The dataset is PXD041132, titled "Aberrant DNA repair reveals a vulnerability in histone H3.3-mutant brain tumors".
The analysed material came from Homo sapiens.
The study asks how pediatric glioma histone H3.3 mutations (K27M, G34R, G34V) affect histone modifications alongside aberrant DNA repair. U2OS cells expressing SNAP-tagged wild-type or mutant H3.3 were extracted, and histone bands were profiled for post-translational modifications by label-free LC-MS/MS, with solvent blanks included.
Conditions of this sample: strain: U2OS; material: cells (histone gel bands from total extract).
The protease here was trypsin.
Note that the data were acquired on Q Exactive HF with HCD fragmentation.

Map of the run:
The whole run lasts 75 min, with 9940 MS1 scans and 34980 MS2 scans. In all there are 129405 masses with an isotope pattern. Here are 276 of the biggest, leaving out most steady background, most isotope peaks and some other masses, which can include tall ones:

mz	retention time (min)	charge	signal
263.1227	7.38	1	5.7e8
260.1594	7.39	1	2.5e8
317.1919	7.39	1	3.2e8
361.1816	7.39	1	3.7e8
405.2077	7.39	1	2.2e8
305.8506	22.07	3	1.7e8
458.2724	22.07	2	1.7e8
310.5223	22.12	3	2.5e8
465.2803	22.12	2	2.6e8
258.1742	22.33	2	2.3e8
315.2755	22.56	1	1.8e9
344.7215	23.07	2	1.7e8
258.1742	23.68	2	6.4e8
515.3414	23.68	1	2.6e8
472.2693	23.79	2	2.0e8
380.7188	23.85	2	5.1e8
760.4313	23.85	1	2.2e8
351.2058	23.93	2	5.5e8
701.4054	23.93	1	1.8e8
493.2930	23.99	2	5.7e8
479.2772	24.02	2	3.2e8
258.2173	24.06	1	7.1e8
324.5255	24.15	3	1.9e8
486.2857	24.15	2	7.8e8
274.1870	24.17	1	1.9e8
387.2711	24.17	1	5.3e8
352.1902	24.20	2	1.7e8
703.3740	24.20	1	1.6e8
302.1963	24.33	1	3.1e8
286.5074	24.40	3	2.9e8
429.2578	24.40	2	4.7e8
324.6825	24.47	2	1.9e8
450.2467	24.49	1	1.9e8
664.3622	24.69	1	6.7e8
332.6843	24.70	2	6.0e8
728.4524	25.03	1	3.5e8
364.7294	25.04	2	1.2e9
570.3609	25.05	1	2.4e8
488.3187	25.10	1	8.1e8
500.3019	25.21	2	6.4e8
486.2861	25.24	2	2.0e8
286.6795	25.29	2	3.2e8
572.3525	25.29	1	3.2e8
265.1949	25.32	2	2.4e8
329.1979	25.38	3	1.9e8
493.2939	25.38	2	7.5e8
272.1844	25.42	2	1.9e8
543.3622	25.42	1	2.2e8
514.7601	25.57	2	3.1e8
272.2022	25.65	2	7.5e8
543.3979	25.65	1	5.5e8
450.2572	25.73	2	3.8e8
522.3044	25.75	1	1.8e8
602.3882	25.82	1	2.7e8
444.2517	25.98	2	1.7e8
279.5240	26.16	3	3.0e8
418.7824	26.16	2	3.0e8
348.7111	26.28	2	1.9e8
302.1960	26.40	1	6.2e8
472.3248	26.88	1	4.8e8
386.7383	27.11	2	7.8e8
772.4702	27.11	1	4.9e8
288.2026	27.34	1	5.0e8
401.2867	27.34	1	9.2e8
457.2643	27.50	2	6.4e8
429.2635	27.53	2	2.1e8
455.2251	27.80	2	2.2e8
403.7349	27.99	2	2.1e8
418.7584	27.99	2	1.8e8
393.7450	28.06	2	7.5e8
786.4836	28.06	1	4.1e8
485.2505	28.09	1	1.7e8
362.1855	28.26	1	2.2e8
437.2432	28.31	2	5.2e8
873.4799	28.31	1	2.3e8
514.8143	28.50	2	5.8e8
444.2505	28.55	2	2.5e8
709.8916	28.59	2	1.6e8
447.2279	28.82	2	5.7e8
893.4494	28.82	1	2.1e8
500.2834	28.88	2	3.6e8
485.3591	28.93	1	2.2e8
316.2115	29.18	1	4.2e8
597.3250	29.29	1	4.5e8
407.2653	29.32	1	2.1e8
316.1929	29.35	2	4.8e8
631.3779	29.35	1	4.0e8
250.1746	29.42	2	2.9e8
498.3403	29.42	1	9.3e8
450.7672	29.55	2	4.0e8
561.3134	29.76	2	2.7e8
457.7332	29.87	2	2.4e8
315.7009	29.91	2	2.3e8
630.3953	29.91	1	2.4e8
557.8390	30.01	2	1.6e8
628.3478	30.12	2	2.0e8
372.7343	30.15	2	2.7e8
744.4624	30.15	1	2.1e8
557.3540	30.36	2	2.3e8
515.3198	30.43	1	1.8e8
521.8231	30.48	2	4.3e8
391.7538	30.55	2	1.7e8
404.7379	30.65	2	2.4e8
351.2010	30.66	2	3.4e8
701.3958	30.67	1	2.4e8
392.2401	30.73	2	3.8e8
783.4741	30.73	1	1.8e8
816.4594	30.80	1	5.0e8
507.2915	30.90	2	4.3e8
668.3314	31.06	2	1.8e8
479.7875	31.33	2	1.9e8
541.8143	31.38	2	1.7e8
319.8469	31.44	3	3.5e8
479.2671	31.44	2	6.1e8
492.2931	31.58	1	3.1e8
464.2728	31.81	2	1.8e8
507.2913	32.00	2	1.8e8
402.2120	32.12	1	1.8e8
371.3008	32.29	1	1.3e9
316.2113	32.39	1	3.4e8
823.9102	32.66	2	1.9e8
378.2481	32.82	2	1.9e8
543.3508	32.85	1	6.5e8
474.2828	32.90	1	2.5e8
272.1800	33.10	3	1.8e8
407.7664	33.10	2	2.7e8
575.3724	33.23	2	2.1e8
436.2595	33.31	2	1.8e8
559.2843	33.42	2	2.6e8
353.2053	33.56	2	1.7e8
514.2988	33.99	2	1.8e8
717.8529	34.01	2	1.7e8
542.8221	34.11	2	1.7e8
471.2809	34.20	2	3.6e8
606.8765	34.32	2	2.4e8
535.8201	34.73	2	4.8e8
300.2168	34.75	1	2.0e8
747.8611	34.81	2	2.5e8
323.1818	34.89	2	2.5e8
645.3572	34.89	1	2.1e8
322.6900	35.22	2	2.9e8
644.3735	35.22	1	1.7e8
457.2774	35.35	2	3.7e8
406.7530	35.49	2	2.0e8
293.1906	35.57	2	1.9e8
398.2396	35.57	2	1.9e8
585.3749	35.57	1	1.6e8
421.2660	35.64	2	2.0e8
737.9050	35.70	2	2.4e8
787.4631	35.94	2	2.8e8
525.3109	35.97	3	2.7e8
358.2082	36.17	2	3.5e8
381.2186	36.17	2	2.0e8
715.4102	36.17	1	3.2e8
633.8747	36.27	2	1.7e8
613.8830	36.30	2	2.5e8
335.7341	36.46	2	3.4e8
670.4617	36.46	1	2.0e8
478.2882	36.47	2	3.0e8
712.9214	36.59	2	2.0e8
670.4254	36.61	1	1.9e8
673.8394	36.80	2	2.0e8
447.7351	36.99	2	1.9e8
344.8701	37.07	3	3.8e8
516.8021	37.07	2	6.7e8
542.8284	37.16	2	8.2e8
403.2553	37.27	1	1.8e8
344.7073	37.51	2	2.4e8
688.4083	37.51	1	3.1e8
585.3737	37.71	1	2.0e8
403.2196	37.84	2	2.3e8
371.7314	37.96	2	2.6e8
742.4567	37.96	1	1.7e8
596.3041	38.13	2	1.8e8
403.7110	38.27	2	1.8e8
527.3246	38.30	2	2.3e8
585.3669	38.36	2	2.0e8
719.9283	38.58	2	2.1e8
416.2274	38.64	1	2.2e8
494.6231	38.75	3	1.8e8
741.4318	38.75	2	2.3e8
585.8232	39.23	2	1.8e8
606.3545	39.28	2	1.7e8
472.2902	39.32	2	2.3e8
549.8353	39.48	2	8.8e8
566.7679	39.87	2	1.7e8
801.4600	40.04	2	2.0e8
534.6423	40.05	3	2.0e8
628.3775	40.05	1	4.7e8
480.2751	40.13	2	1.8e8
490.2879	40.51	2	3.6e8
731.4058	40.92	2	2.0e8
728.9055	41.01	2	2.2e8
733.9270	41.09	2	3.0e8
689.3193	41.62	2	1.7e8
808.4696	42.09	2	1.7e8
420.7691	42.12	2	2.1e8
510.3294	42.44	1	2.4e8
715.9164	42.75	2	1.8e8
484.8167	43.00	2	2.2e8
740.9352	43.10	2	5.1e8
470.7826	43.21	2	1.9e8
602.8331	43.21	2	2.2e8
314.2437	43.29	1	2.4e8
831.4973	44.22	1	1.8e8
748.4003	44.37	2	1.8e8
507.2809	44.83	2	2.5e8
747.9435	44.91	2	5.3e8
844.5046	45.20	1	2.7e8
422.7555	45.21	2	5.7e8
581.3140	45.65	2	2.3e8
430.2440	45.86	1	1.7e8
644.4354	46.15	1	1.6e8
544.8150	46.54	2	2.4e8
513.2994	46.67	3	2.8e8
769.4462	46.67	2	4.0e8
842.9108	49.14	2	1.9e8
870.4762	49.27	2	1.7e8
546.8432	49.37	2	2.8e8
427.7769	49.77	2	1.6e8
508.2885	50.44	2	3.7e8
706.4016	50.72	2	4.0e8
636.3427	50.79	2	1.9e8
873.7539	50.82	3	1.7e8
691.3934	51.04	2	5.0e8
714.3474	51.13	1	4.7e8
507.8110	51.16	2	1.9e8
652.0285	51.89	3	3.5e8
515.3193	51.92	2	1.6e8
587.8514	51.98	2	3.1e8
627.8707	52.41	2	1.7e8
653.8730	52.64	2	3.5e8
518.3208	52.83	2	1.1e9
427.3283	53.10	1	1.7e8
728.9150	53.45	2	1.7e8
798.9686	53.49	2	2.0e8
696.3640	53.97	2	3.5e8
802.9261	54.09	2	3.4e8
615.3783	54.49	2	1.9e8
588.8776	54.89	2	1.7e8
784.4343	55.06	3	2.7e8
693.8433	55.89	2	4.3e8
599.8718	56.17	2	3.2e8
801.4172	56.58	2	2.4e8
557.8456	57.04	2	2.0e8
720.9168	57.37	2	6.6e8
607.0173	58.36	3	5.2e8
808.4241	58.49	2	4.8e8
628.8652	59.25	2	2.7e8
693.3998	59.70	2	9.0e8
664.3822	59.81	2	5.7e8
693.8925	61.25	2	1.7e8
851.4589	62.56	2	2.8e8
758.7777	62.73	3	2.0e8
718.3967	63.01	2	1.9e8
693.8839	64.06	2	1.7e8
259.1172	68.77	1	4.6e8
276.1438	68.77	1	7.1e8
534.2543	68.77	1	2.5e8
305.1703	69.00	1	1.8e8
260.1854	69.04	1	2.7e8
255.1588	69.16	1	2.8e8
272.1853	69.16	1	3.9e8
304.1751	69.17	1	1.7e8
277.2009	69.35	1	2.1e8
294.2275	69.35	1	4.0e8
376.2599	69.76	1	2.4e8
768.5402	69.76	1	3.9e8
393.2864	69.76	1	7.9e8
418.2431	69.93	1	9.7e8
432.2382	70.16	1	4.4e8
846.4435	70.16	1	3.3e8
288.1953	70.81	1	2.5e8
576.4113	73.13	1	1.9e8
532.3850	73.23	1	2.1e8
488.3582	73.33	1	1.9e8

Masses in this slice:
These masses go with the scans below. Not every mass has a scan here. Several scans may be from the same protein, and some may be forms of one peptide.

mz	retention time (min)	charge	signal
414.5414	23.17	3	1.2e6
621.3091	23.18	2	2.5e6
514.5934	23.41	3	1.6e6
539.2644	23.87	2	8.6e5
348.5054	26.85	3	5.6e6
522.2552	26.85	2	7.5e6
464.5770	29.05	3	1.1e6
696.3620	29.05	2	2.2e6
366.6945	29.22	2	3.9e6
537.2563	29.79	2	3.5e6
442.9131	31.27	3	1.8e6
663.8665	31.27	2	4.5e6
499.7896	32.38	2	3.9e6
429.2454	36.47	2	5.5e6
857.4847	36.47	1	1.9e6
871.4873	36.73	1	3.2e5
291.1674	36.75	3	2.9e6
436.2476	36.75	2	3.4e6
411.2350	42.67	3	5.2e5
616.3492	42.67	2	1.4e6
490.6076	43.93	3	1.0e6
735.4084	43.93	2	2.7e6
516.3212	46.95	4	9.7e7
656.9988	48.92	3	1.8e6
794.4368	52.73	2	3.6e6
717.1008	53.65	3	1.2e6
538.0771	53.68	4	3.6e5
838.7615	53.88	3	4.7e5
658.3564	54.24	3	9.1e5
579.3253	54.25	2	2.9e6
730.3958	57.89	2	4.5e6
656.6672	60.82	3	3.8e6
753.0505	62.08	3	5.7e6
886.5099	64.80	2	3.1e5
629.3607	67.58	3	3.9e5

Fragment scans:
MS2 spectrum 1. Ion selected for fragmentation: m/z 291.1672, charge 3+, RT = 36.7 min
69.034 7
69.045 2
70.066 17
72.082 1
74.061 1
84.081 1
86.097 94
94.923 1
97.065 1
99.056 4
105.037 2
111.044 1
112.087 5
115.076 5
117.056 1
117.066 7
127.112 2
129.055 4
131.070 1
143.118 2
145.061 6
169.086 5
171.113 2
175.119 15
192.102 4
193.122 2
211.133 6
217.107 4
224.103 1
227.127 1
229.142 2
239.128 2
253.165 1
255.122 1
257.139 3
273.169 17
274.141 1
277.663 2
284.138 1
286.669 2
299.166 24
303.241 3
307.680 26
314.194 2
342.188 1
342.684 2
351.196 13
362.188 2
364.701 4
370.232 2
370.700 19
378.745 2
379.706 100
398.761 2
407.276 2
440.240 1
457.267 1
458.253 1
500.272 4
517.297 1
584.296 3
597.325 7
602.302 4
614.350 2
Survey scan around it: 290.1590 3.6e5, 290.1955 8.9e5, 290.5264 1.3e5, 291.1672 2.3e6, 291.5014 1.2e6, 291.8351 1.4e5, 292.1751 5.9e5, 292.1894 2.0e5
Ranking:
1) LGSPWRR	near certain, 98%
Matched peaks: 379.706 -> y6++, 86.097 -> immonium L/I, 307.680 -> y4++, 299.166 -> y4-NH3++, 370.700 -> y6-H2O++, 70.066 -> immonium P, 175.119 -> y1, 351.196 -> y5++, 597.325 -> y4-NH3, 117.066 -> GS-CO internal, 145.061 -> GS internal, 112.087 -> immonium R-NH3, 500.272 -> y3-NH3, 171.113 -> b2, 143.118 -> a2, 614.350 -> y4, 342.684 -> y5-NH3++, 314.194 -> y2-NH3, 440.240 -> PWR internal, 342.188 -> y5-H2O++, 517.297 -> y3, 284.138 -> PW internal

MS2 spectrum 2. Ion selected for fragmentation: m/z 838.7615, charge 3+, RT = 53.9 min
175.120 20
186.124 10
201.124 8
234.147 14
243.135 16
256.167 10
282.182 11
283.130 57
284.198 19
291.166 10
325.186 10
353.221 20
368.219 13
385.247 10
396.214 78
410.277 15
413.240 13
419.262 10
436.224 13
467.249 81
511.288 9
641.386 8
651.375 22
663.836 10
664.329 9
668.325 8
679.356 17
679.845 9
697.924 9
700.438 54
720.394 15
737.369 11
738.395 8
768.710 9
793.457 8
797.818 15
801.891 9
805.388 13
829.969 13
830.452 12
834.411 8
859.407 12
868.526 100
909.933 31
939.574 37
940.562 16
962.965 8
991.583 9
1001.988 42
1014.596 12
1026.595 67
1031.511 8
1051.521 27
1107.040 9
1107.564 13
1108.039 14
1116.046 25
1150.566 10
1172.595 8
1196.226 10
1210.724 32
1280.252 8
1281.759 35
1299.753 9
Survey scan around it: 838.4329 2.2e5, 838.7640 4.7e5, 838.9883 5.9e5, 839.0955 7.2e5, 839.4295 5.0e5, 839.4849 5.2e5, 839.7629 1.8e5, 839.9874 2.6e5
Ranking:
1) GLIEVK[+56.0262]TDEFPRHGSNIEAMSK	very likely, 90%
Matched peaks: 1001.988 -> y17++, 909.933 -> y16++, 1051.521 -> y18++, 1116.046 -> y19++, 284.198 -> b3, 234.147 -> y2, 413.240 -> b4, 436.224 -> y4, 859.407 -> y15++, 737.369 -> y13++, 663.836 -> y12++, 385.247 -> a4, 1107.040 -> y19-H2O++, 801.891 -> y14++, 1031.511 -> b18-NH3++, 1172.595 -> y20++

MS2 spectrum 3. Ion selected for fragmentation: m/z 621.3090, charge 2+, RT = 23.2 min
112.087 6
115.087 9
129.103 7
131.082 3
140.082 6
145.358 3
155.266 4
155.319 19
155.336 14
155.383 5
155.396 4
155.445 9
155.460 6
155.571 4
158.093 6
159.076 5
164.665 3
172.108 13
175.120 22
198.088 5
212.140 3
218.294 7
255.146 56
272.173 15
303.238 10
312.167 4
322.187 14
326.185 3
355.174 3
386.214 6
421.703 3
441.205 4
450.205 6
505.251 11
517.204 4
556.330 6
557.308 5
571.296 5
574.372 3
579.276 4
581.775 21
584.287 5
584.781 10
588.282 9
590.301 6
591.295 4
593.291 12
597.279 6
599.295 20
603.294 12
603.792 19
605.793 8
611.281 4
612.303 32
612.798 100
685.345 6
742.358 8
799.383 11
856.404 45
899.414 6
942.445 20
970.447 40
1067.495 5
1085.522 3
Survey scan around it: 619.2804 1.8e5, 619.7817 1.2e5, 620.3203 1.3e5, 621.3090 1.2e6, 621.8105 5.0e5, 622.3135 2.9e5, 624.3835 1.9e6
Ranking:
1) GTGR[+14.0157]GGGGGGGGGAPR	very likely, 90%
Matched peaks: 612.798 -> p-NH3++, 255.146 -> y2-NH3, 856.404 -> y12, 970.447 -> b14, 612.303 -> p-H2O++, 175.120 -> y1, 272.173 -> y2, 505.251 -> y13-NH3++, 799.383 -> y11, 742.358 -> y10, 685.345 -> y9, 899.414 -> b13, 158.093 -> y1-NH3, 450.205 -> b13++, 597.279 -> b8-NH3, 386.214 -> b4, 112.087 -> immonium R-NH3, 159.076 -> b2, 584.287 -> y15-NH3++, 1067.495 -> b15, 571.296 -> y7, 198.088 -> b3-H2O, 441.205 -> b13-H2O++, 611.281 -> y8-NH3, 326.185 -> y3-NH3, 421.703 -> b12++, 131.082 -> a2

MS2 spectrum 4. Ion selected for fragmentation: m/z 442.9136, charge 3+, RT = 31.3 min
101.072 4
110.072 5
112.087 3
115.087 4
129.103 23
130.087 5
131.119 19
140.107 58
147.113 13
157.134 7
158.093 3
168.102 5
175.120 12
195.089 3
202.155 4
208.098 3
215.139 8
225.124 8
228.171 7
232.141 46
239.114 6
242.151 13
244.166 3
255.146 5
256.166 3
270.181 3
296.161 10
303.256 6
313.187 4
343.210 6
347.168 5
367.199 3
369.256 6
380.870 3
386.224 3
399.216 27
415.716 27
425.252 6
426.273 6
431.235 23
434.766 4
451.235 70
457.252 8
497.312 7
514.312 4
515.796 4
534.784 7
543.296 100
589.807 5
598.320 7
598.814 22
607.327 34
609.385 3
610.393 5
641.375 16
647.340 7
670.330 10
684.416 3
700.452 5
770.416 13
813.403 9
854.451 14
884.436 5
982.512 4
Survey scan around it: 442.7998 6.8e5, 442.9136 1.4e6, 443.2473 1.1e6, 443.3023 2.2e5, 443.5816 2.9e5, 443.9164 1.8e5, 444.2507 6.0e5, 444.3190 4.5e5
Ranking:
1) IQK[+56.0262]AGGNVRDGR	very likely, 90%
Matched peaks: 543.296 -> y10++, 451.235 -> y9++, 232.141 -> y2, 607.327 -> y11++, 415.716 -> y8++, 598.814 -> y11-NH3++, 242.151 -> b2, 175.120 -> y1, 813.403 -> y8-NH3, 225.124 -> b2-NH3, 497.312 -> b4, 534.784 -> y10-NH3++, 598.320 -> y11-H2O++, 228.171 -> K[+56.0262]A-CO internal, 426.273 -> b3, 347.168 -> y3, 884.436 -> y9-NH3, 313.187 -> QK[+56.0262] internal, 101.072 -> immonium Q, 158.093 -> y1-NH3, 112.087 -> immonium R-NH3, 256.166 -> K[+56.0262]A internal

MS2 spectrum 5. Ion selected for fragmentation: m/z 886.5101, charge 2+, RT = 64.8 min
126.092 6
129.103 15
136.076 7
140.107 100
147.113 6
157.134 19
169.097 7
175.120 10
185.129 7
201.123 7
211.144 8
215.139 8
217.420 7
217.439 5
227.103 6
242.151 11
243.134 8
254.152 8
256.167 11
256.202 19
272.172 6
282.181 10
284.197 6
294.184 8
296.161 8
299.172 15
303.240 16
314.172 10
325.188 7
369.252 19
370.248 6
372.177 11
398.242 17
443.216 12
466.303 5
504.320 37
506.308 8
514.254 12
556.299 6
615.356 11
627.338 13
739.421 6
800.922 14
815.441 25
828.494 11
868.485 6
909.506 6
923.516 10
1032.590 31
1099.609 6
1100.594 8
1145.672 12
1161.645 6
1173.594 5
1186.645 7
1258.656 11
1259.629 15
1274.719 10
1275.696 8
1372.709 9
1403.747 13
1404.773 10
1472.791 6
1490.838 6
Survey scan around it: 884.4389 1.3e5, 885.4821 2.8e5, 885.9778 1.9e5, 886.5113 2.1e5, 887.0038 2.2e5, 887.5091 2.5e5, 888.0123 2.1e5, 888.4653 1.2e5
Ranking:
1) IAK[+56.0262]EEIFGPVQPLFK	very likely, 90%
Matched peaks: 504.320 -> y4, 1032.590 -> y9, 157.134 -> a2, 369.252 -> b3, 129.103 -> y1-H2O, 627.338 -> b5, 1403.747 -> y12, 514.254 -> AK[+56.0262]EE internal, 443.216 -> K[+56.0262]EE internal, 1145.672 -> y10, 828.494 -> y7, 372.177 -> EEI internal, 615.356 -> y5-NH3, 1274.719 -> y11, 254.152 -> GPV internal, 294.184 -> y2, 325.188 -> PVQ internal, 185.129 -> b2, 868.485 -> y8-NH3, 556.299 -> K[+56.0262]EEI internal, 147.113 -> y1

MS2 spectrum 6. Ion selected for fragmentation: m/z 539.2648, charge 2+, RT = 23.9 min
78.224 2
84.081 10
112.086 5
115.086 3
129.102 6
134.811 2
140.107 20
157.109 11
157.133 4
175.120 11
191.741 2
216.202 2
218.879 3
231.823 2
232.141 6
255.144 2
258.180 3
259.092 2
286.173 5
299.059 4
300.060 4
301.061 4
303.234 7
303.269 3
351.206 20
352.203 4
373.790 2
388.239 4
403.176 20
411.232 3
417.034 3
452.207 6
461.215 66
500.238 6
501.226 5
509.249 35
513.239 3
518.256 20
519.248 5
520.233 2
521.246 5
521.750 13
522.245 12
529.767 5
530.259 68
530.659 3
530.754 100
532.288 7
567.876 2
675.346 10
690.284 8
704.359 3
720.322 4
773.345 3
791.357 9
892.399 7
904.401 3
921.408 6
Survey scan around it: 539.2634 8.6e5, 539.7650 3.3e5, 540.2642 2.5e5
Ranking:
1) RMDASERGR	very likely, 90%
Matched peaks: 530.754 -> p-NH3++, 530.259 -> p-H2O++, 461.215 -> y8++, 403.176 -> b3, 157.109 -> y1-H2O, 175.120 -> y1, 675.346 -> y6, 690.284 -> b6, 921.408 -> y8, 232.141 -> y2, 452.207 -> b8++, 112.086 -> immonium R-NH3, 388.239 -> y3, 773.345 -> y7-NH3, 904.401 -> y8-NH3

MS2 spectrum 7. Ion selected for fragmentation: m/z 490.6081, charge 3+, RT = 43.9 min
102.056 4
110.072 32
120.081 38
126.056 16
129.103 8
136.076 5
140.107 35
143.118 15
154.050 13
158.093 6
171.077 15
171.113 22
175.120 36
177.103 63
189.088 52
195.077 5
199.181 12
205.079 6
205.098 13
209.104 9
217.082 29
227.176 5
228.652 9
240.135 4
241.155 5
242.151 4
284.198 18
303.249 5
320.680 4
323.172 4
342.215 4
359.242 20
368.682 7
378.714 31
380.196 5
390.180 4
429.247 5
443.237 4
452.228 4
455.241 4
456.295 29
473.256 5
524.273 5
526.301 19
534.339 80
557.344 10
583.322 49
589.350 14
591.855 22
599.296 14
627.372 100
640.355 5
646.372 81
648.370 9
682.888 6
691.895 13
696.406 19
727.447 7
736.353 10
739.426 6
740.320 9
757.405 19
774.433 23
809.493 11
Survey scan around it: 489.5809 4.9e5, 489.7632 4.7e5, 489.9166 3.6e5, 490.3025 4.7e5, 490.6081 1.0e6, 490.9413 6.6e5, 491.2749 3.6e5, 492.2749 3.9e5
Ranking:
1) SEADK[+56.0262]RGLTPLAR	very likely, 85%
2) something unlisted	long shot, 15%
Matched peaks: 627.372 -> y11++, 534.339 -> y9++, 189.088 -> a2, 175.120 -> y1, 456.295 -> y4, 217.082 -> b2, 591.855 -> y10++, 359.242 -> y3, 691.895 -> y12++, 557.344 -> y5, 228.652 -> y4++, 727.447 -> y7, 682.888 -> y12-H2O++, 158.093 -> y1-NH3, 342.215 -> y3-NH3, 102.056 -> immonium E

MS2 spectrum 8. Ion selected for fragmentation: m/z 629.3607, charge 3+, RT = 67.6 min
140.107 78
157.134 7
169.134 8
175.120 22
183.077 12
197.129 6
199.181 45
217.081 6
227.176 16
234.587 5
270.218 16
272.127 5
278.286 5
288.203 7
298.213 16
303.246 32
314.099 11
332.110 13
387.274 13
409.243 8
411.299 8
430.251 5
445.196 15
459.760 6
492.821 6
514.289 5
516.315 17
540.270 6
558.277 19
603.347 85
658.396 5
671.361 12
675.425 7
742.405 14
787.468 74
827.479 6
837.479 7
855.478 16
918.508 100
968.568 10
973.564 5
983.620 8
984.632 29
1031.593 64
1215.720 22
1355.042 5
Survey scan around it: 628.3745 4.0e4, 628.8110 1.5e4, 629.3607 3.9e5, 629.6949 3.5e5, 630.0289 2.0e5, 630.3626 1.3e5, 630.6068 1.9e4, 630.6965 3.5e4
Ranking:
1) LLDSEIK[+56.0262]IMK[+56.0262]SEVLR	very likely, 90%
Matched peaks: 918.508 -> y7, 603.347 -> y5, 787.468 -> y6, 1031.593 -> y8, 199.181 -> a2, 175.120 -> y1, 1215.720 -> y9, 558.277 -> b5, 516.315 -> y4, 270.218 -> IK[+56.0262]-CO internal, 855.478 -> b7, 227.176 -> b2, 298.213 -> IK[+56.0262] internal, 445.196 -> LDSE internal, 332.110 -> DSE internal, 387.274 -> y3, 671.361 -> b6, 314.099 -> DSE-H2O internal, 968.568 -> b8, 411.299 -> IK[+56.0262]I internal, 837.479 -> b7-H2O, 288.203 -> y2, 540.270 -> b5-H2O, 459.760 -> y7++, 217.081 -> SE internal, 514.289 -> SEIK[+56.0262] internal

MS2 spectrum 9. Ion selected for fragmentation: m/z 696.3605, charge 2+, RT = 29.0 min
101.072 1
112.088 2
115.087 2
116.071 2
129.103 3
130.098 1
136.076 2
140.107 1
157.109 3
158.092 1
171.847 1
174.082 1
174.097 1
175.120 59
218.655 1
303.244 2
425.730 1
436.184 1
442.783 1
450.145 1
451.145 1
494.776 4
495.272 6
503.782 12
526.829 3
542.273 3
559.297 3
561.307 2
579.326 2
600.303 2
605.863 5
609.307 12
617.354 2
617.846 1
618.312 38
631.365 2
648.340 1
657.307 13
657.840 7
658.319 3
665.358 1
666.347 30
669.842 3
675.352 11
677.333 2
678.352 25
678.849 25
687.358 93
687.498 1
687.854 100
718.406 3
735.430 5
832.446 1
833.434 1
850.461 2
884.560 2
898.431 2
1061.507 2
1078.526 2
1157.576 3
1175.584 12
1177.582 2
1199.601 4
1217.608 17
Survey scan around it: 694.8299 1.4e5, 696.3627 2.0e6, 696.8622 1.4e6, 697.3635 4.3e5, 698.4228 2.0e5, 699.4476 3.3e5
Ranking:
1) AAQDRDQIYRR	near certain, 99%
Matched peaks: 687.854 -> p-NH3++, 687.358 -> p-H2O++, 175.120 -> y1, 1217.608 -> b10, 503.782 -> y7++, 609.307 -> b10++, 495.272 -> y7-NH3++, 735.430 -> y5, 494.776 -> y7-H2O++, 1199.601 -> b10-H2O, 157.109 -> y1-H2O, 542.273 -> b5, 718.406 -> y5-NH3, 850.461 -> y6, 112.088 -> immonium R-NH3, 1061.507 -> b9, 136.076 -> immonium Y, 600.303 -> b10-H2O++, 115.087 -> a2, 833.434 -> y6-NH3, 425.730 -> y6++, 158.092 -> y1-NH3, 832.446 -> y6-H2O, 101.072 -> immonium Q

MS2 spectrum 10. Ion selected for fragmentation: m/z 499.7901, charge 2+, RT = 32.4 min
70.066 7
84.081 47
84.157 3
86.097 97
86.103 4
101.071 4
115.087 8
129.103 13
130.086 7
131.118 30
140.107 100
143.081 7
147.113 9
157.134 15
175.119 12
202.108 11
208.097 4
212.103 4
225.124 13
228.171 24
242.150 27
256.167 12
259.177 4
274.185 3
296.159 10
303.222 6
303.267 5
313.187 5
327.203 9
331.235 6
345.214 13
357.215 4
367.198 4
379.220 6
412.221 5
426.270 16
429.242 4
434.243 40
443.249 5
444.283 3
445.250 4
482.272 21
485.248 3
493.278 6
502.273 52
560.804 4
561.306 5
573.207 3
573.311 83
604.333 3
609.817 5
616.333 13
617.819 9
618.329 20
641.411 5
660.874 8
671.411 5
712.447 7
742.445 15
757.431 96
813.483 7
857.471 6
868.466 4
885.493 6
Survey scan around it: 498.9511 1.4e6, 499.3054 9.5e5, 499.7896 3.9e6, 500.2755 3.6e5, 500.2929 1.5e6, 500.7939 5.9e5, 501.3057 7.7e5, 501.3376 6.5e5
Compared with scan 4, this peptide measures about 328.15 Da lighter. Shared peaks include scan 4's b2, b3 and y1. Shifted by that mass, divided by the ion's charge: scan 4's y10++ to 379.220 (y7++ here), y11++ to 443.249 (y8++ here).
Ranking:
1) IQK[+56.0262]AGGNVR	very likely, 90%
Matched peaks: 86.097 -> immonium L/I, 757.431 -> y7, 573.311 -> y6, 502.273 -> y5, 242.150 -> b2, 228.171 -> K[+56.0262]A-CO internal, 426.270 -> b3, 225.124 -> b2-NH3, 256.167 -> K[+56.0262]A internal, 175.119 -> y1, 885.493 -> y8, 379.220 -> y7++, 313.187 -> QK[+56.0262] internal, 443.249 -> y8++, 868.466 -> y8-NH3, 445.250 -> y4, 101.071 -> immonium Q, 274.185 -> y2, 485.248 -> y5-NH3

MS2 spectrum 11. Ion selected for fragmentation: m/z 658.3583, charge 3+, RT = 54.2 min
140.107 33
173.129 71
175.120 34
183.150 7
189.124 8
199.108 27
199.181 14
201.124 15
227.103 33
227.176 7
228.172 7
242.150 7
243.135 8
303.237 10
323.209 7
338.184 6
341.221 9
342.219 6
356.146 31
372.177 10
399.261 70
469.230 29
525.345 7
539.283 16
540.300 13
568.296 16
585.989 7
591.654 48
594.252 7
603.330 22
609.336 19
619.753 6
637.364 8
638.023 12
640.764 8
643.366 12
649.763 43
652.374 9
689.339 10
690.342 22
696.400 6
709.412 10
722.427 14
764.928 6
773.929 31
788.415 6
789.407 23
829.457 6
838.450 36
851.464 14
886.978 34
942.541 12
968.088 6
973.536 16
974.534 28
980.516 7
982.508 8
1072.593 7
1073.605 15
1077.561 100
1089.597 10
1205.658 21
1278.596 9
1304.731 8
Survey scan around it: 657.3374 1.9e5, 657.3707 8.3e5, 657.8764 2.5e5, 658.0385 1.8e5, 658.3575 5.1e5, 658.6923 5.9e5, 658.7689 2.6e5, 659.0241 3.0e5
Ranking:
1) TVPEELVKPEELSK[+56.0262]YR	very likely, 85%
2) something unlisted	long shot, 15%
Matched peaks: 1077.561 -> y8, 173.129 -> a2, 591.654 -> y14+++, 838.450 -> y13++, 886.978 -> y14++, 175.120 -> y1, 227.103 -> PE internal, 356.146 -> PEE internal, 773.929 -> y12++, 469.230 -> PEEL internal, 199.108 -> PE-CO internal, 603.330 -> y9++, 1205.658 -> y9, 609.336 -> y4, 539.283 -> y8++, 568.296 -> PEELV internal, 201.124 -> b2, 851.464 -> y6, 722.427 -> y5, 372.177 -> EEL internal, 709.412 -> y11++, 1304.731 -> y10, 243.135 -> EL internal, 980.516 -> y7, 228.172 -> VK internal, 764.928 -> y12-H2O++, 338.184 -> y2

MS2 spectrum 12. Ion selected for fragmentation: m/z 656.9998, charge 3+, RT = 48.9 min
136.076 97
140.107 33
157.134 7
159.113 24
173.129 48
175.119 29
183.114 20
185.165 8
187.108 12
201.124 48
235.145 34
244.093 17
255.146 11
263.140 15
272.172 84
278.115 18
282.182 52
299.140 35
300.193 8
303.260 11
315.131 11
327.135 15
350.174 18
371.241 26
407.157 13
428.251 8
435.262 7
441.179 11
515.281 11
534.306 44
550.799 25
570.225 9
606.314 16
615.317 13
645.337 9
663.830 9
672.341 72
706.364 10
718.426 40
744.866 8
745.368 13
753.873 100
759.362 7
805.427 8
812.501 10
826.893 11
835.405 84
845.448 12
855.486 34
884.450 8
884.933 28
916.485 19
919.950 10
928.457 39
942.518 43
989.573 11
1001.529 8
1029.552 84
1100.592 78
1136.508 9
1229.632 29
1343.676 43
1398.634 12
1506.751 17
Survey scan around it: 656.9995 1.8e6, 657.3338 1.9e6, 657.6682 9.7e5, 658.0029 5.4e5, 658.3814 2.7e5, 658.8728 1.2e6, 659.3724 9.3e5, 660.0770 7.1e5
Ranking:
1) ISVYYNEASSHK[+56.0262]YVPR	very likely, 90%
Matched peaks: 753.873 -> y12++, 136.076 -> immonium Y, 1029.552 -> y8, 272.172 -> y2, 835.405 -> y13++, 1100.592 -> y9, 672.341 -> y11++, 282.182 -> b3-H2O, 201.124 -> b2, 173.129 -> a2, 534.306 -> y4, 942.518 -> y7, 1343.676 -> y11, 718.426 -> y5, 928.457 -> y15++, 299.140 -> YY-CO internal, 235.145 -> VY-CO internal, 855.486 -> y6, 1229.632 -> y10, 175.119 -> y1, 884.933 -> y14++, 371.241 -> y3, 550.799 -> y9++, 159.113 -> SV-CO internal, 183.114 -> b2-H2O, 350.174 -> SVY internal, 278.115 -> YN internal, 1506.751 -> y12, 244.093 -> NE internal, 606.314 -> y10-H2O++, 327.135 -> YY internal, 263.140 -> VY internal, 615.317 -> y10++, 407.157 -> YNE internal, 745.368 -> y12-H2O++ iso1, 187.108 -> SV internal, 515.281 -> y8++, 826.893 -> y13-NH3++, 255.146 -> y2-NH3, 315.131 -> NEA internal, 441.179 -> YYN internal, 919.950 -> y15-NH3++, 570.225 -> YYNE internal, 663.830 -> y11-NH3++, 744.866 -> y12-H2O++, 300.193 -> b3, 428.251 -> y6++

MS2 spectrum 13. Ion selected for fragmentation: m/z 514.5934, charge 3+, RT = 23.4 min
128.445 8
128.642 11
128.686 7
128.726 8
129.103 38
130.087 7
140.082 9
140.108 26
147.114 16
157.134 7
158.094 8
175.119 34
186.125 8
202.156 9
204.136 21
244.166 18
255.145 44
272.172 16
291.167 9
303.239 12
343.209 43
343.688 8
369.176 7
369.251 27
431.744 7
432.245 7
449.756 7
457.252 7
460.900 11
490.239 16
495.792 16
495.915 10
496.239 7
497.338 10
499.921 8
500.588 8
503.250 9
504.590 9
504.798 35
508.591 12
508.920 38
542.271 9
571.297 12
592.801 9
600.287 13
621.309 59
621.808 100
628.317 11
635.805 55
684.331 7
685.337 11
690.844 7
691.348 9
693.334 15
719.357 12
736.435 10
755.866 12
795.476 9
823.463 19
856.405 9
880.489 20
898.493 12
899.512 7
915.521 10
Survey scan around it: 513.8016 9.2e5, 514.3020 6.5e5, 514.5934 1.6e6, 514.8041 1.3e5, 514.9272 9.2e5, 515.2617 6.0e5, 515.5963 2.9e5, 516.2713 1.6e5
Against scan 3, the neutral mass is about 300.15 Da heavier. The peaks in common include scan 3's y1, y2, y7, y9 and y12. Moved by the same mass, divided by the ion's charge: scan 3's b13++ to 600.287 (b16++ here).
Ranking:
1) SGRGTGR[+14.0157]GGGGGGGGGAPR	very likely, 85%
2) something unlisted	long shot, 15%
Matched peaks: 621.309 -> y16++, 635.805 -> b17++, 255.145 -> y2-NH3, 343.209 -> y3, 508.920 -> p-NH3+++, 175.119 -> y1, 272.172 -> y2, 600.287 -> b16++, 571.297 -> y7, 719.357 -> y18-NH3++, 508.591 -> p-H2O+++, 628.317 -> y8, 685.337 -> y9, 856.405 -> y12, 592.801 -> y15++, 542.271 -> y14++, 691.348 -> y17-NH3++ iso1, 343.688 -> b7++, 158.094 -> y1-NH3, 457.252 -> y5, 690.844 -> y17-NH3++, 684.331 -> b18++

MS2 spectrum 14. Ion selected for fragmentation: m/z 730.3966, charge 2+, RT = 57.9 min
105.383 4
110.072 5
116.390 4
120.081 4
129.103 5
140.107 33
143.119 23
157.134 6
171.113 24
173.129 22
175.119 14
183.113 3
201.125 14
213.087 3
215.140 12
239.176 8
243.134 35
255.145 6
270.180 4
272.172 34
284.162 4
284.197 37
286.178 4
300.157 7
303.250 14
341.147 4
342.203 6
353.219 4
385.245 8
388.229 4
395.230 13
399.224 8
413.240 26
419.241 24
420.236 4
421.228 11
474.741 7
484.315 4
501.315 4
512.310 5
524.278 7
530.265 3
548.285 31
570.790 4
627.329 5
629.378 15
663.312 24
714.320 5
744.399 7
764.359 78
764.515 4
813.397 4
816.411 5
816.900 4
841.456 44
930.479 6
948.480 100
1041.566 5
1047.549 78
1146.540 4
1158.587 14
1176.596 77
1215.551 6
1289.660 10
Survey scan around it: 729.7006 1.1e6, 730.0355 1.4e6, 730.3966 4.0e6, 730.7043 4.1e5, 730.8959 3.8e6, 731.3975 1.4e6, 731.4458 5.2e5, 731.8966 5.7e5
Against scan 2, this peptide measures about 1054.48 Da lighter. Recurring here: that scan's b3 and b4. Shifted by that mass, divided by the ion's charge: that scan's y17++ to 474.741 (y7++ here), y18++ to 524.278 (y8++ here).
Ranking:
1) GLIEVK[+56.0262]TDEFPR	very likely, 90%
Matched peaks: 948.480 -> y7, 1047.549 -> y8, 764.359 -> y6, 1176.596 -> y9, 284.197 -> b3, 243.134 -> IE internal, 272.172 -> y2, 548.285 -> y4, 413.240 -> b4, 419.241 -> y3, 663.312 -> y5, 171.113 -> b2, 143.119 -> a2, 1158.587 -> y9-H2O, 175.119 -> y1, 395.230 -> b4-H2O, 215.140 -> IE-CO internal, 385.245 -> a4, 474.741 -> y7++, 524.278 -> y8++, 342.203 -> IEV internal, 255.145 -> y2-NH3, 512.310 -> b5, 120.081 -> immonium F, 484.315 -> a5, 286.178 -> K[+56.0262]T internal

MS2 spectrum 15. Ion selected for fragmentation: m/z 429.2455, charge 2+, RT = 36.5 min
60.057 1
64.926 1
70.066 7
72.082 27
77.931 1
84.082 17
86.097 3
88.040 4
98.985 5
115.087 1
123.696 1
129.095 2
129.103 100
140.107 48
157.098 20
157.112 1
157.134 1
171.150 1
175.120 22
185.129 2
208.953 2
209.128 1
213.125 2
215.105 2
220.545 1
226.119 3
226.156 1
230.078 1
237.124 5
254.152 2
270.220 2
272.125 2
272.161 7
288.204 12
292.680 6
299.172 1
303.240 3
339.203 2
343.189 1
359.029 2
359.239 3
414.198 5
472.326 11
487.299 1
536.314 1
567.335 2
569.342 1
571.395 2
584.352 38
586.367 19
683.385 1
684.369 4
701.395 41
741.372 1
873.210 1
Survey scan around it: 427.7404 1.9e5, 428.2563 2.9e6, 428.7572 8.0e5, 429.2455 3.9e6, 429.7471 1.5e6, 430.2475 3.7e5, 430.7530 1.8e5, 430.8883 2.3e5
Ranking:
1) GVDNK[+56.0262]IR	very likely, 90%
Matched peaks: 129.103 -> a2, 701.395 -> y5, 72.082 -> immonium V, 175.120 -> y1, 157.098 -> b2, 586.367 -> y4, 288.204 -> y2, 472.326 -> y3, 414.198 -> DNK[+56.0262] internal, 684.369 -> y5-NH3, 88.040 -> immonium D, 86.097 -> immonium L/I, 272.125 -> b3, 215.105 -> VD internal, 230.078 -> DN internal, 569.342 -> y4-NH3, 299.172 -> NK[+56.0262] internal

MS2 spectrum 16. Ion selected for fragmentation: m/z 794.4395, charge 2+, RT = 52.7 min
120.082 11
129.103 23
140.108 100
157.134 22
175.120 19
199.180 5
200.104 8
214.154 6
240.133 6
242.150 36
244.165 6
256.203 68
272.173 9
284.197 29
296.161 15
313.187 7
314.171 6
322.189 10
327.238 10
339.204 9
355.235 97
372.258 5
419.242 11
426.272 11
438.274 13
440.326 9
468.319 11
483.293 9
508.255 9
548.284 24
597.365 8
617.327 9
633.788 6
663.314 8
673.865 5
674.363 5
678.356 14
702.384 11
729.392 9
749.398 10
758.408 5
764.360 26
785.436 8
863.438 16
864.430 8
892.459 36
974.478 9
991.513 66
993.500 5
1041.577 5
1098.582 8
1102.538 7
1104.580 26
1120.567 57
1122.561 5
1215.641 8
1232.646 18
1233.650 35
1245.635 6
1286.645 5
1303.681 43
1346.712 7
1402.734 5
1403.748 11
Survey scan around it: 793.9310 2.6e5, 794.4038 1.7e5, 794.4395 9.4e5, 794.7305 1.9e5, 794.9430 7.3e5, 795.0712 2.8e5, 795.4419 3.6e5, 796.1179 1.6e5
Relative to scan 14, the neutral mass is about 128.09 Da heavier. Recurring here: scan 14's y1, y2, y3, y4, y5 and y6.
Ranking:
1) K[+56.0262]GLIEVKTDEFPR	very likely, 90%
Matched peaks: 355.235 -> b3, 991.513 -> y8, 1120.567 -> y9, 892.459 -> y7, 242.150 -> b2, 1233.650 -> y10, 284.197 -> GLI internal, 764.360 -> y6, 548.284 -> y4, 157.134 -> a1, 175.120 -> y1, 419.242 -> y3, 702.384 -> y12++, 1403.748 -> y12, 468.319 -> b4, 120.082 -> immonium F, 327.238 -> a3, 272.173 -> y2, 440.326 -> a4, 617.327 -> y10++, 785.436 -> p-H2O++, 597.365 -> b5, 1215.641 -> y10-H2O, 663.314 -> y5, 214.154 -> a2, 674.363 -> y11++ iso1, 673.865 -> y11++

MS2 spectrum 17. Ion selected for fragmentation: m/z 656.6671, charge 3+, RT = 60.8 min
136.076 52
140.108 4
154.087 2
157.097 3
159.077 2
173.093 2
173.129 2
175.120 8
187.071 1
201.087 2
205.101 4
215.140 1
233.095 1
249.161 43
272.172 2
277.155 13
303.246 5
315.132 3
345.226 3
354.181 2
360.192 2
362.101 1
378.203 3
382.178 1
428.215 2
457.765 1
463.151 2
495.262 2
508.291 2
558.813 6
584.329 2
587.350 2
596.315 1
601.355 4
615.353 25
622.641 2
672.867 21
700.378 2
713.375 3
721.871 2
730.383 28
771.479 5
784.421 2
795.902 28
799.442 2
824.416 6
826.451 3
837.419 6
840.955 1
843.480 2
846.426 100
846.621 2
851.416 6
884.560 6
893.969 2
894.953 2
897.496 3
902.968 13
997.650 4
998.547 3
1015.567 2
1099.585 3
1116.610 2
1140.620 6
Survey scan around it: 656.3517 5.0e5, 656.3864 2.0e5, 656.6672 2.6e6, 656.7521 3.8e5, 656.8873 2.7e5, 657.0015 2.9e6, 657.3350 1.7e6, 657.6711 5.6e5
Ranking:
1) YLTMDDLTTALEGNRVR	near certain, 99%
Matched peaks: 846.426 -> y15++, 136.076 -> immonium Y, 249.161 -> a2, 795.902 -> y14++, 615.353 -> y11++, 672.867 -> y12++, 902.968 -> y16++, 277.155 -> b2, 175.120 -> y1, 837.419 -> y15-H2O++, 558.813 -> y10++, 601.355 -> y5, 205.101 -> TM-CO internal, 378.203 -> b3, 826.451 -> y7-NH3, 713.375 -> y6-NH3, 1099.585 -> y10-NH3, 897.496 -> y8-NH3, 998.547 -> y9-NH3, 463.151 -> TMDD internal, 1015.567 -> y9, 893.969 -> y16-H2O++, 584.329 -> y5-NH3, 360.192 -> b3-H2O, 1116.610 -> y10, 843.480 -> y7, 508.291 -> y9++, 159.077 -> EG-CO internal, 173.093 -> TA internal, 721.871 -> y13-NH3++, 187.071 -> EG internal, 362.101 -> MDD internal, 215.140 -> LT internal, 233.095 -> TM internal, 457.765 -> y8++

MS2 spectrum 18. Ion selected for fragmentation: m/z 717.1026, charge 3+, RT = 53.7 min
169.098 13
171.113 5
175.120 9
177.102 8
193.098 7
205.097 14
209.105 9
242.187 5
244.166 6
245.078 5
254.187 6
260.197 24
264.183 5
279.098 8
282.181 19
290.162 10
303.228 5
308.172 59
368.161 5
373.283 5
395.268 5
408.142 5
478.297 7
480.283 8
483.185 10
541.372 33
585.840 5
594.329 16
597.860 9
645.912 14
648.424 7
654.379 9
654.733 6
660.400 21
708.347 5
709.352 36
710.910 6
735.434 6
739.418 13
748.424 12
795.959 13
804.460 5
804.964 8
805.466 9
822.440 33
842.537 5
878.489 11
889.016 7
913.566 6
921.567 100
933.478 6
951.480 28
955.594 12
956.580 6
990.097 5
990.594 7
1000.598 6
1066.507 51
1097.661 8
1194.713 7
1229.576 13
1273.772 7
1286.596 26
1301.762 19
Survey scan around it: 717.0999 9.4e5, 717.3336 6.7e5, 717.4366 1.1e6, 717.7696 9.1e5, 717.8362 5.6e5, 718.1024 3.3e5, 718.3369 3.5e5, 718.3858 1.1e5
Ranking:
1) VAHPIRPK[+56.0262]PPSATSIPAILK	very likely, 85%
2) something unlisted	long shot, 15%
Matched peaks: 921.567 -> y17++, 308.172 -> b3, 541.372 -> y5, 260.197 -> y2, 660.400 -> y18+++, 282.181 -> PK[+56.0262] internal, 795.959 -> b15-H2O++, 739.418 -> b14-H2O++, 169.098 -> PA internal, 955.594 -> b8, 748.424 -> b14++, 290.162 -> b3-H2O, 654.379 -> b12++, 209.105 -> AH internal, 805.466 -> b15++ iso1, 597.860 -> y12++, 1097.661 -> y11, 804.964 -> b15++, 478.297 -> b8++, 648.424 -> PIRPK[+56.0262] internal, 990.594 -> y18++ iso1, 1194.713 -> y12, 889.016 -> b17++, 913.566 -> y9, 254.187 -> PK[+56.0262]-CO internal, 1000.598 -> y10, 842.537 -> y8, 171.113 -> b2, 373.283 -> y3, 395.268 -> IPAI internal, 990.097 -> y18++, 242.187 -> y2-H2O

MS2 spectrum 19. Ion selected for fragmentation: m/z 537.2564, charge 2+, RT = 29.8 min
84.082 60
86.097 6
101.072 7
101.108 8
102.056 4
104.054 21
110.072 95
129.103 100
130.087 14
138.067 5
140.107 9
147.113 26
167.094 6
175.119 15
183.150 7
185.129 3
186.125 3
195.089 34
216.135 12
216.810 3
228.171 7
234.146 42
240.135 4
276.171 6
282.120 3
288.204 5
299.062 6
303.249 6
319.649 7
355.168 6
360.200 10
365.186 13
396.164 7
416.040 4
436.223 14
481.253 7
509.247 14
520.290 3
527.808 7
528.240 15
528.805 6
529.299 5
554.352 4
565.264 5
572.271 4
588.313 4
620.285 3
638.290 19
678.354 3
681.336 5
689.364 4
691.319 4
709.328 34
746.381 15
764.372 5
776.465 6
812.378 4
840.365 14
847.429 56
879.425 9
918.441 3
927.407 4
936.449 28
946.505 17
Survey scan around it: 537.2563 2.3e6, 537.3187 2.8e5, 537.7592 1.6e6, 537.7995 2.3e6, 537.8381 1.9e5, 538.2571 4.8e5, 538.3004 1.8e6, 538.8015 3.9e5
Ranking:
1) HGSNIEAMSK	near certain, 99%
Matched peaks: 129.103 -> y1-H2O, 110.072 -> immonium H, 84.082 -> immonium K-NH3, 234.146 -> y2, 195.089 -> b2, 709.328 -> b7, 936.449 -> y9, 147.113 -> y1, 104.054 -> immonium M, 638.290 -> b6, 130.087 -> y1-NH3, 509.247 -> b5, 436.223 -> y4, 840.365 -> b8, 365.186 -> y3, 216.135 -> y2-H2O, 879.425 -> y8, 101.108 -> immonium K, 319.649 -> b6++, 396.164 -> b4, 481.253 -> a5, 86.097 -> immonium L/I, 167.094 -> a2, 355.168 -> b7++, 681.336 -> a7, 565.264 -> y5, 927.407 -> b9, 102.056 -> immonium E, 812.378 -> a8, 691.319 -> b7-H2O, 678.354 -> y6, 282.120 -> b3, 620.285 -> b6-H2O, 918.441 -> y9-H2O
Apparently also in the isolation window: KVTGTLDANR, 2+, precursor 537.80. Ions: 175.119 -> y1, 228.171 -> b2, 360.200 -> y3, 588.313 -> y5, 689.364 -> y6, 746.381 -> y7, 847.429 -> y8

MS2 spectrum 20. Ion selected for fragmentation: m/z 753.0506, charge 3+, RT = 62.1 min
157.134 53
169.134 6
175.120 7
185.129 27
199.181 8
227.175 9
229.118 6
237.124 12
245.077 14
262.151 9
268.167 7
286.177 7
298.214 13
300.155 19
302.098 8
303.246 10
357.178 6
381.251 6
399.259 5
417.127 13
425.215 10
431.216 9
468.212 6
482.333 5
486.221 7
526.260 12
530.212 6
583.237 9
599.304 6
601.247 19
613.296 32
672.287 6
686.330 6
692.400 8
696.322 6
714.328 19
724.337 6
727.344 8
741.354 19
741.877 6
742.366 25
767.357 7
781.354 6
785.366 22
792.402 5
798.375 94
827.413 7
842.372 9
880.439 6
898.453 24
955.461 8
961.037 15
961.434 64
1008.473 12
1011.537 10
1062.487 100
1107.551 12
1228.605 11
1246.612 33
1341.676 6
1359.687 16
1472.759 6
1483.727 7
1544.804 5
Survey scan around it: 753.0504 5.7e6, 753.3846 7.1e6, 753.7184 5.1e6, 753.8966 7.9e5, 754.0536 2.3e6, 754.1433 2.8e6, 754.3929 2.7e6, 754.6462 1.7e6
Ranking:
1) ALDEGDIALLK[+56.0262]TYGQSTYSR	very likely, 90%
Matched peaks: 1062.487 -> y9, 798.375 -> y7, 961.434 -> y8, 157.134 -> a2, 1246.612 -> y10, 613.296 -> y5, 185.129 -> b2, 898.453 -> b9, 785.366 -> b8, 601.247 -> b6, 300.155 -> b3, 714.328 -> b7, 741.354 -> y6, 1359.687 -> y11, 245.077 -> DE internal, 417.127 -> DEGD internal, 298.214 -> LK[+56.0262] internal, 526.260 -> y4, 1228.605 -> y10-H2O, 1011.537 -> b10, 425.215 -> y3, 583.237 -> b6-H2O, 227.175 -> LL internal, 262.151 -> y2, 302.098 -> DEG internal, 199.181 -> LL-CO internal, 175.120 -> y1, 286.177 -> K[+56.0262]T internal, 767.357 -> b8-H2O, 268.167 -> K[+56.0262]T-H2O internal, 486.221 -> b5, 696.322 -> b7-H2O, 229.118 -> LD internal, 357.178 -> GDIA internal, 1341.676 -> y11-H2O, 468.212 -> b5-H2O, 781.354 -> y7-NH3, 880.439 -> b9-H2O, 381.251 -> LK[+56.0262]T-H2O internal, 399.259 -> LK[+56.0262]T internal, 482.333 -> ALLK[+56.0262] internal

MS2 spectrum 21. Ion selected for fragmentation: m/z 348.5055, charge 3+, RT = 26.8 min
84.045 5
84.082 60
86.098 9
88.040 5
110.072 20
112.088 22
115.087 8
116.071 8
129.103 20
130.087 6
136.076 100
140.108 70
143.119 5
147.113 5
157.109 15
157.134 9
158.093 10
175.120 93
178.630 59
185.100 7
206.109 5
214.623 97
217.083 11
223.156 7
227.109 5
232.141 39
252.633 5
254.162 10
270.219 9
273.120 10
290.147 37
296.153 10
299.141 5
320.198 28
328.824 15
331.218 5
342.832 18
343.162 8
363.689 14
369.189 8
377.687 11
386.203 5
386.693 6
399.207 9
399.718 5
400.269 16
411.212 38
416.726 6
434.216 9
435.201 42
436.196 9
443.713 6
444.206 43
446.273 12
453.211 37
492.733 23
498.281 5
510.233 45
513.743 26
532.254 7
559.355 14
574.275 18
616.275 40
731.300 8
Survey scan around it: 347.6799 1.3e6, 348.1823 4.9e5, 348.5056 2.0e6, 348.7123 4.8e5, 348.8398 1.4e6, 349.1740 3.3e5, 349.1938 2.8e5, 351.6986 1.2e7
Ranking:
1) RRDYYDR	near certain, 99%
Matched peaks: 136.076 -> immonium Y, 214.623 -> b3++, 175.120 -> y1, 444.206 -> y6++, 435.201 -> b6++, 616.275 -> y4, 411.212 -> b3-NH3, 290.147 -> y2, 453.211 -> y3, 112.088 -> immonium R-NH3, 342.832 -> p-NH3+++, 574.275 -> b4-NH3, 157.109 -> b2++, 377.687 -> b5++, 158.093 -> y1-NH3, 273.120 -> y2-NH3, 296.153 -> b4++, 731.300 -> y5, 88.040 -> immonium D, 206.109 -> b3-NH3++, 227.109 -> y3++

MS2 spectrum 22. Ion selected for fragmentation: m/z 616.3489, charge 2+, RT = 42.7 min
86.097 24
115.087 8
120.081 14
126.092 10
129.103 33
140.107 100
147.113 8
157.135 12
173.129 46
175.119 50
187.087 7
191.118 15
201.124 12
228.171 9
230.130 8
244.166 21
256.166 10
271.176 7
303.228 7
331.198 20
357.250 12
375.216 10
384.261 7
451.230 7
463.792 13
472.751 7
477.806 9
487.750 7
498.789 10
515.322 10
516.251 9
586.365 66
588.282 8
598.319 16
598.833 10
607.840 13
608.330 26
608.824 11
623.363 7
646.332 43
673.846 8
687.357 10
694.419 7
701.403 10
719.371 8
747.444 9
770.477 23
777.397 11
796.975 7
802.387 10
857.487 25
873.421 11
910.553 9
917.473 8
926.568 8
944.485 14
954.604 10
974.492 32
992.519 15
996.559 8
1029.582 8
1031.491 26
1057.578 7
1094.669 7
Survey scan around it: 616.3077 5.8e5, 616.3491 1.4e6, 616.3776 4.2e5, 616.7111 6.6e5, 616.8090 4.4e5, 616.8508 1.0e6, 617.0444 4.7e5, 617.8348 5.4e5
Compared with scan 15, this peptide measures about 374.21 Da heavier. Shared peaks include that scan's y1, y4 and y5. Moved by the same mass: that scan's b3 to 646.332 (b6 here).
Ranking:
1) AFRGVDNK[+56.0262]IR	very likely, 90%
Matched peaks: 586.365 -> y4, 175.119 -> y1, 646.332 -> b6, 857.487 -> y7, 86.097 -> immonium L/I, 191.118 -> a2, 120.081 -> immonium F, 944.485 -> b8, 607.840 -> p-NH3++, 498.789 -> y8-NH3++, 375.216 -> b3, 701.403 -> y5, 996.559 -> y8-NH3, 1029.582 -> a9, 472.751 -> b8++, 1057.578 -> b9, 271.176 -> y2-NH3

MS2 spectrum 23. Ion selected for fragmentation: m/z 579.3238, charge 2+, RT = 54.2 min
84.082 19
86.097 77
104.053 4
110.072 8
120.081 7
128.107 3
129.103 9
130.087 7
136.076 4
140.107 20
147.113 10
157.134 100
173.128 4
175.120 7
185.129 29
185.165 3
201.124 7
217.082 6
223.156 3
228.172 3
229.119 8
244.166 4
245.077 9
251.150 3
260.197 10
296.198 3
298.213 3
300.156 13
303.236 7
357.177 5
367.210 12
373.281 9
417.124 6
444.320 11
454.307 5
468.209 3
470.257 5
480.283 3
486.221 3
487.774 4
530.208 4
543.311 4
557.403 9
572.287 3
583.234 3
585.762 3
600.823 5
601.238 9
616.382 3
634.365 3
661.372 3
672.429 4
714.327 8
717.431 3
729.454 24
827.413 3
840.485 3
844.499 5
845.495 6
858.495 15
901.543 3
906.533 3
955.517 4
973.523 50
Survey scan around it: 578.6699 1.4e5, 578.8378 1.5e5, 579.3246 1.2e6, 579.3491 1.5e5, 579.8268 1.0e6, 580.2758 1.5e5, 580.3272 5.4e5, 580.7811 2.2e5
Compared with scan 20, this peptide measures about 1099.50 Da lighter. The peaks in common include that scan's b2, b3, b5 and b7. Shifted by that mass: scan 20's y10 to 147.113 (y1 here), y11 to 260.197 (y2 here).
Ranking:
1) ALDEGDIALLK	near certain, 99%
Matched peaks: 157.134 -> a2, 86.097 -> immonium L/I, 973.523 -> y9, 185.129 -> b2, 729.454 -> y7, 84.082 -> immonium K-NH3, 858.495 -> y8, 300.156 -> b3, 444.320 -> y4, 147.113 -> y1, 260.197 -> y2, 129.103 -> y1-H2O, 557.403 -> y5, 245.077 -> DE internal, 373.281 -> y3, 714.327 -> b7, 229.119 -> LD internal, 201.124 -> LD-CO internal, 130.087 -> y1-NH3, 217.082 -> DE-CO internal, 417.124 -> DEGD internal, 357.177 -> GDIA internal, 955.517 -> y9-H2O, 672.429 -> y6, 840.485 -> y8-H2O, 486.221 -> b5, 298.213 -> IAL internal, 468.209 -> b5-H2O, 583.234 -> b6-H2O

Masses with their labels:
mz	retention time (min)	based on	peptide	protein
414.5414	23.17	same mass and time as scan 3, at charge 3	GTGR[+14.0157]GGGGGGGGGAPR	SRSF1
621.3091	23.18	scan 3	GTGR[+14.0157]GGGGGGGGGAPR	SRSF1
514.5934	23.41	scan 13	SGRGTGR[+14.0157]GGGGGGGGGAPR	SRSF1
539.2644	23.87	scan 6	RMDASERGR	ALDH1B1 (or a close relative)
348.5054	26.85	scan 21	RRDYYDR	TRA2B
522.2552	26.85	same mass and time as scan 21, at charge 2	RRDYYDR	TRA2B
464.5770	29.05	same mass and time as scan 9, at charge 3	AAQDRDQIYRR	TRA2B
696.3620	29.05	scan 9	AAQDRDQIYRR	TRA2B
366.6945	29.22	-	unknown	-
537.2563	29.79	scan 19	HGSNIEAMSK	ACAT2
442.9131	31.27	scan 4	IQK[+56.0262]AGGNVRDGR	ILKAP
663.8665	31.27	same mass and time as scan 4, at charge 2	IQK[+56.0262]AGGNVRDGR	ILKAP
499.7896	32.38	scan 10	IQK[+56.0262]AGGNVR	ILKAP
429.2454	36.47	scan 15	GVDNK[+56.0262]IR	BCAT1
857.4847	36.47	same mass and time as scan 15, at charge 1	GVDNK[+56.0262]IR	BCAT1
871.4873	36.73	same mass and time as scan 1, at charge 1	LGSPWRR	ALDH1B1 (or a close relative)
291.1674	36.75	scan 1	LGSPWRR	ALDH1B1 (or a close relative)
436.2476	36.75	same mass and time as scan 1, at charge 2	LGSPWRR	ALDH1B1 (or a close relative)
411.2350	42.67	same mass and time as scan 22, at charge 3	AFRGVDNK[+56.0262]IR	BCAT1
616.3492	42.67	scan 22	AFRGVDNK[+56.0262]IR	BCAT1
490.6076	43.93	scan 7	SEADK[+56.0262]RGLTPLAR	ACAT2
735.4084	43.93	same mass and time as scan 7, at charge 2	SEADK[+56.0262]RGLTPLAR	ACAT2
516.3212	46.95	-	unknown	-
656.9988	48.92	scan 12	ISVYYNEASSHK[+56.0262]YVPR	TUBB3
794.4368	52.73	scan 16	K[+56.0262]GLIEVKTDEFPR	ACAT2
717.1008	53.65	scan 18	VAHPIRPK[+56.0262]PPSATSIPAILK	PRPF19
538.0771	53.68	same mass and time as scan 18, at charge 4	VAHPIRPK[+56.0262]PPSATSIPAILK	PRPF19
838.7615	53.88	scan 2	GLIEVK[+56.0262]TDEFPRHGSNIEAMSK	ACAT2
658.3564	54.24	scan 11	TVPEELVKPEELSK[+56.0262]YR	PRPF19
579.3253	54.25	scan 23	ALDEGDIALLK	PSMC2
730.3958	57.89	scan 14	GLIEVK[+56.0262]TDEFPR	ACAT2
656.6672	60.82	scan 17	YLTMDDLTTALEGNRVR	BCAT1
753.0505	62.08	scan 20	ALDEGDIALLK[+56.0262]TYGQSTYSR	PSMC2
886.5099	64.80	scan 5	IAK[+56.0262]EEIFGPVQPLFK	ALDH1B1
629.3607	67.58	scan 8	LLDSEIK[+56.0262]IMK[+56.0262]SEVLR	PSMC3

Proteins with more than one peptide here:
- Scans 1, 5 and 6: 3 peptides of Aldehyde dehydrogenase X, mitochondrial (ALDH1B1, P30837). These scans cover residues 89-103 and 412-426 of its 517 residues. 2 of the peptides could also come from a close relative.
- Scans 2, 7, 14, 16 and 19: 5 peptides of Acetyl-CoA acetyltransferase, cytosolic (ACAT2, Q9BWD1). These scans cover residues 211-233 and 267-279 of its 397 residues.
- Scans 3 and 13: 2 peptides of Serine/arginine-rich splicing factor 1 (SRSF1, Q07955). These scans cover residues 91-109 of its 248 residues.
- Scans 4 and 10: 2 peptides of Integrin-linked kinase-associated serine/threonine phosphatase 2C (ILKAP, Q9H0C8). These scans cover residues 271-282 of its 392 residues.
- Scans 9 and 21: 2 peptides of Transformer-2 protein homolog beta (TRA2B, P62995). These scans cover residues 218-224 and 252-262 of its 288 residues.
- Scans 11 and 18: 2 peptides of Pre-mRNA-processing factor 19 (PRPF19, Q9UMS4). These scans cover residues 57-76 and 193-208 of its 504 residues.
- Scans 15, 17 and 22: 3 peptides of Branched-chain-amino-acid aminotransferase, cytosolic (BCAT1, P54687). These scans cover residues 100-109 and 310-326 of its 386 residues.
- Scans 20 and 23: 2 peptides of 26S proteasome regulatory subunit 7 (PSMC2, P35998). These scans cover residues 24-43 of its 433 residues.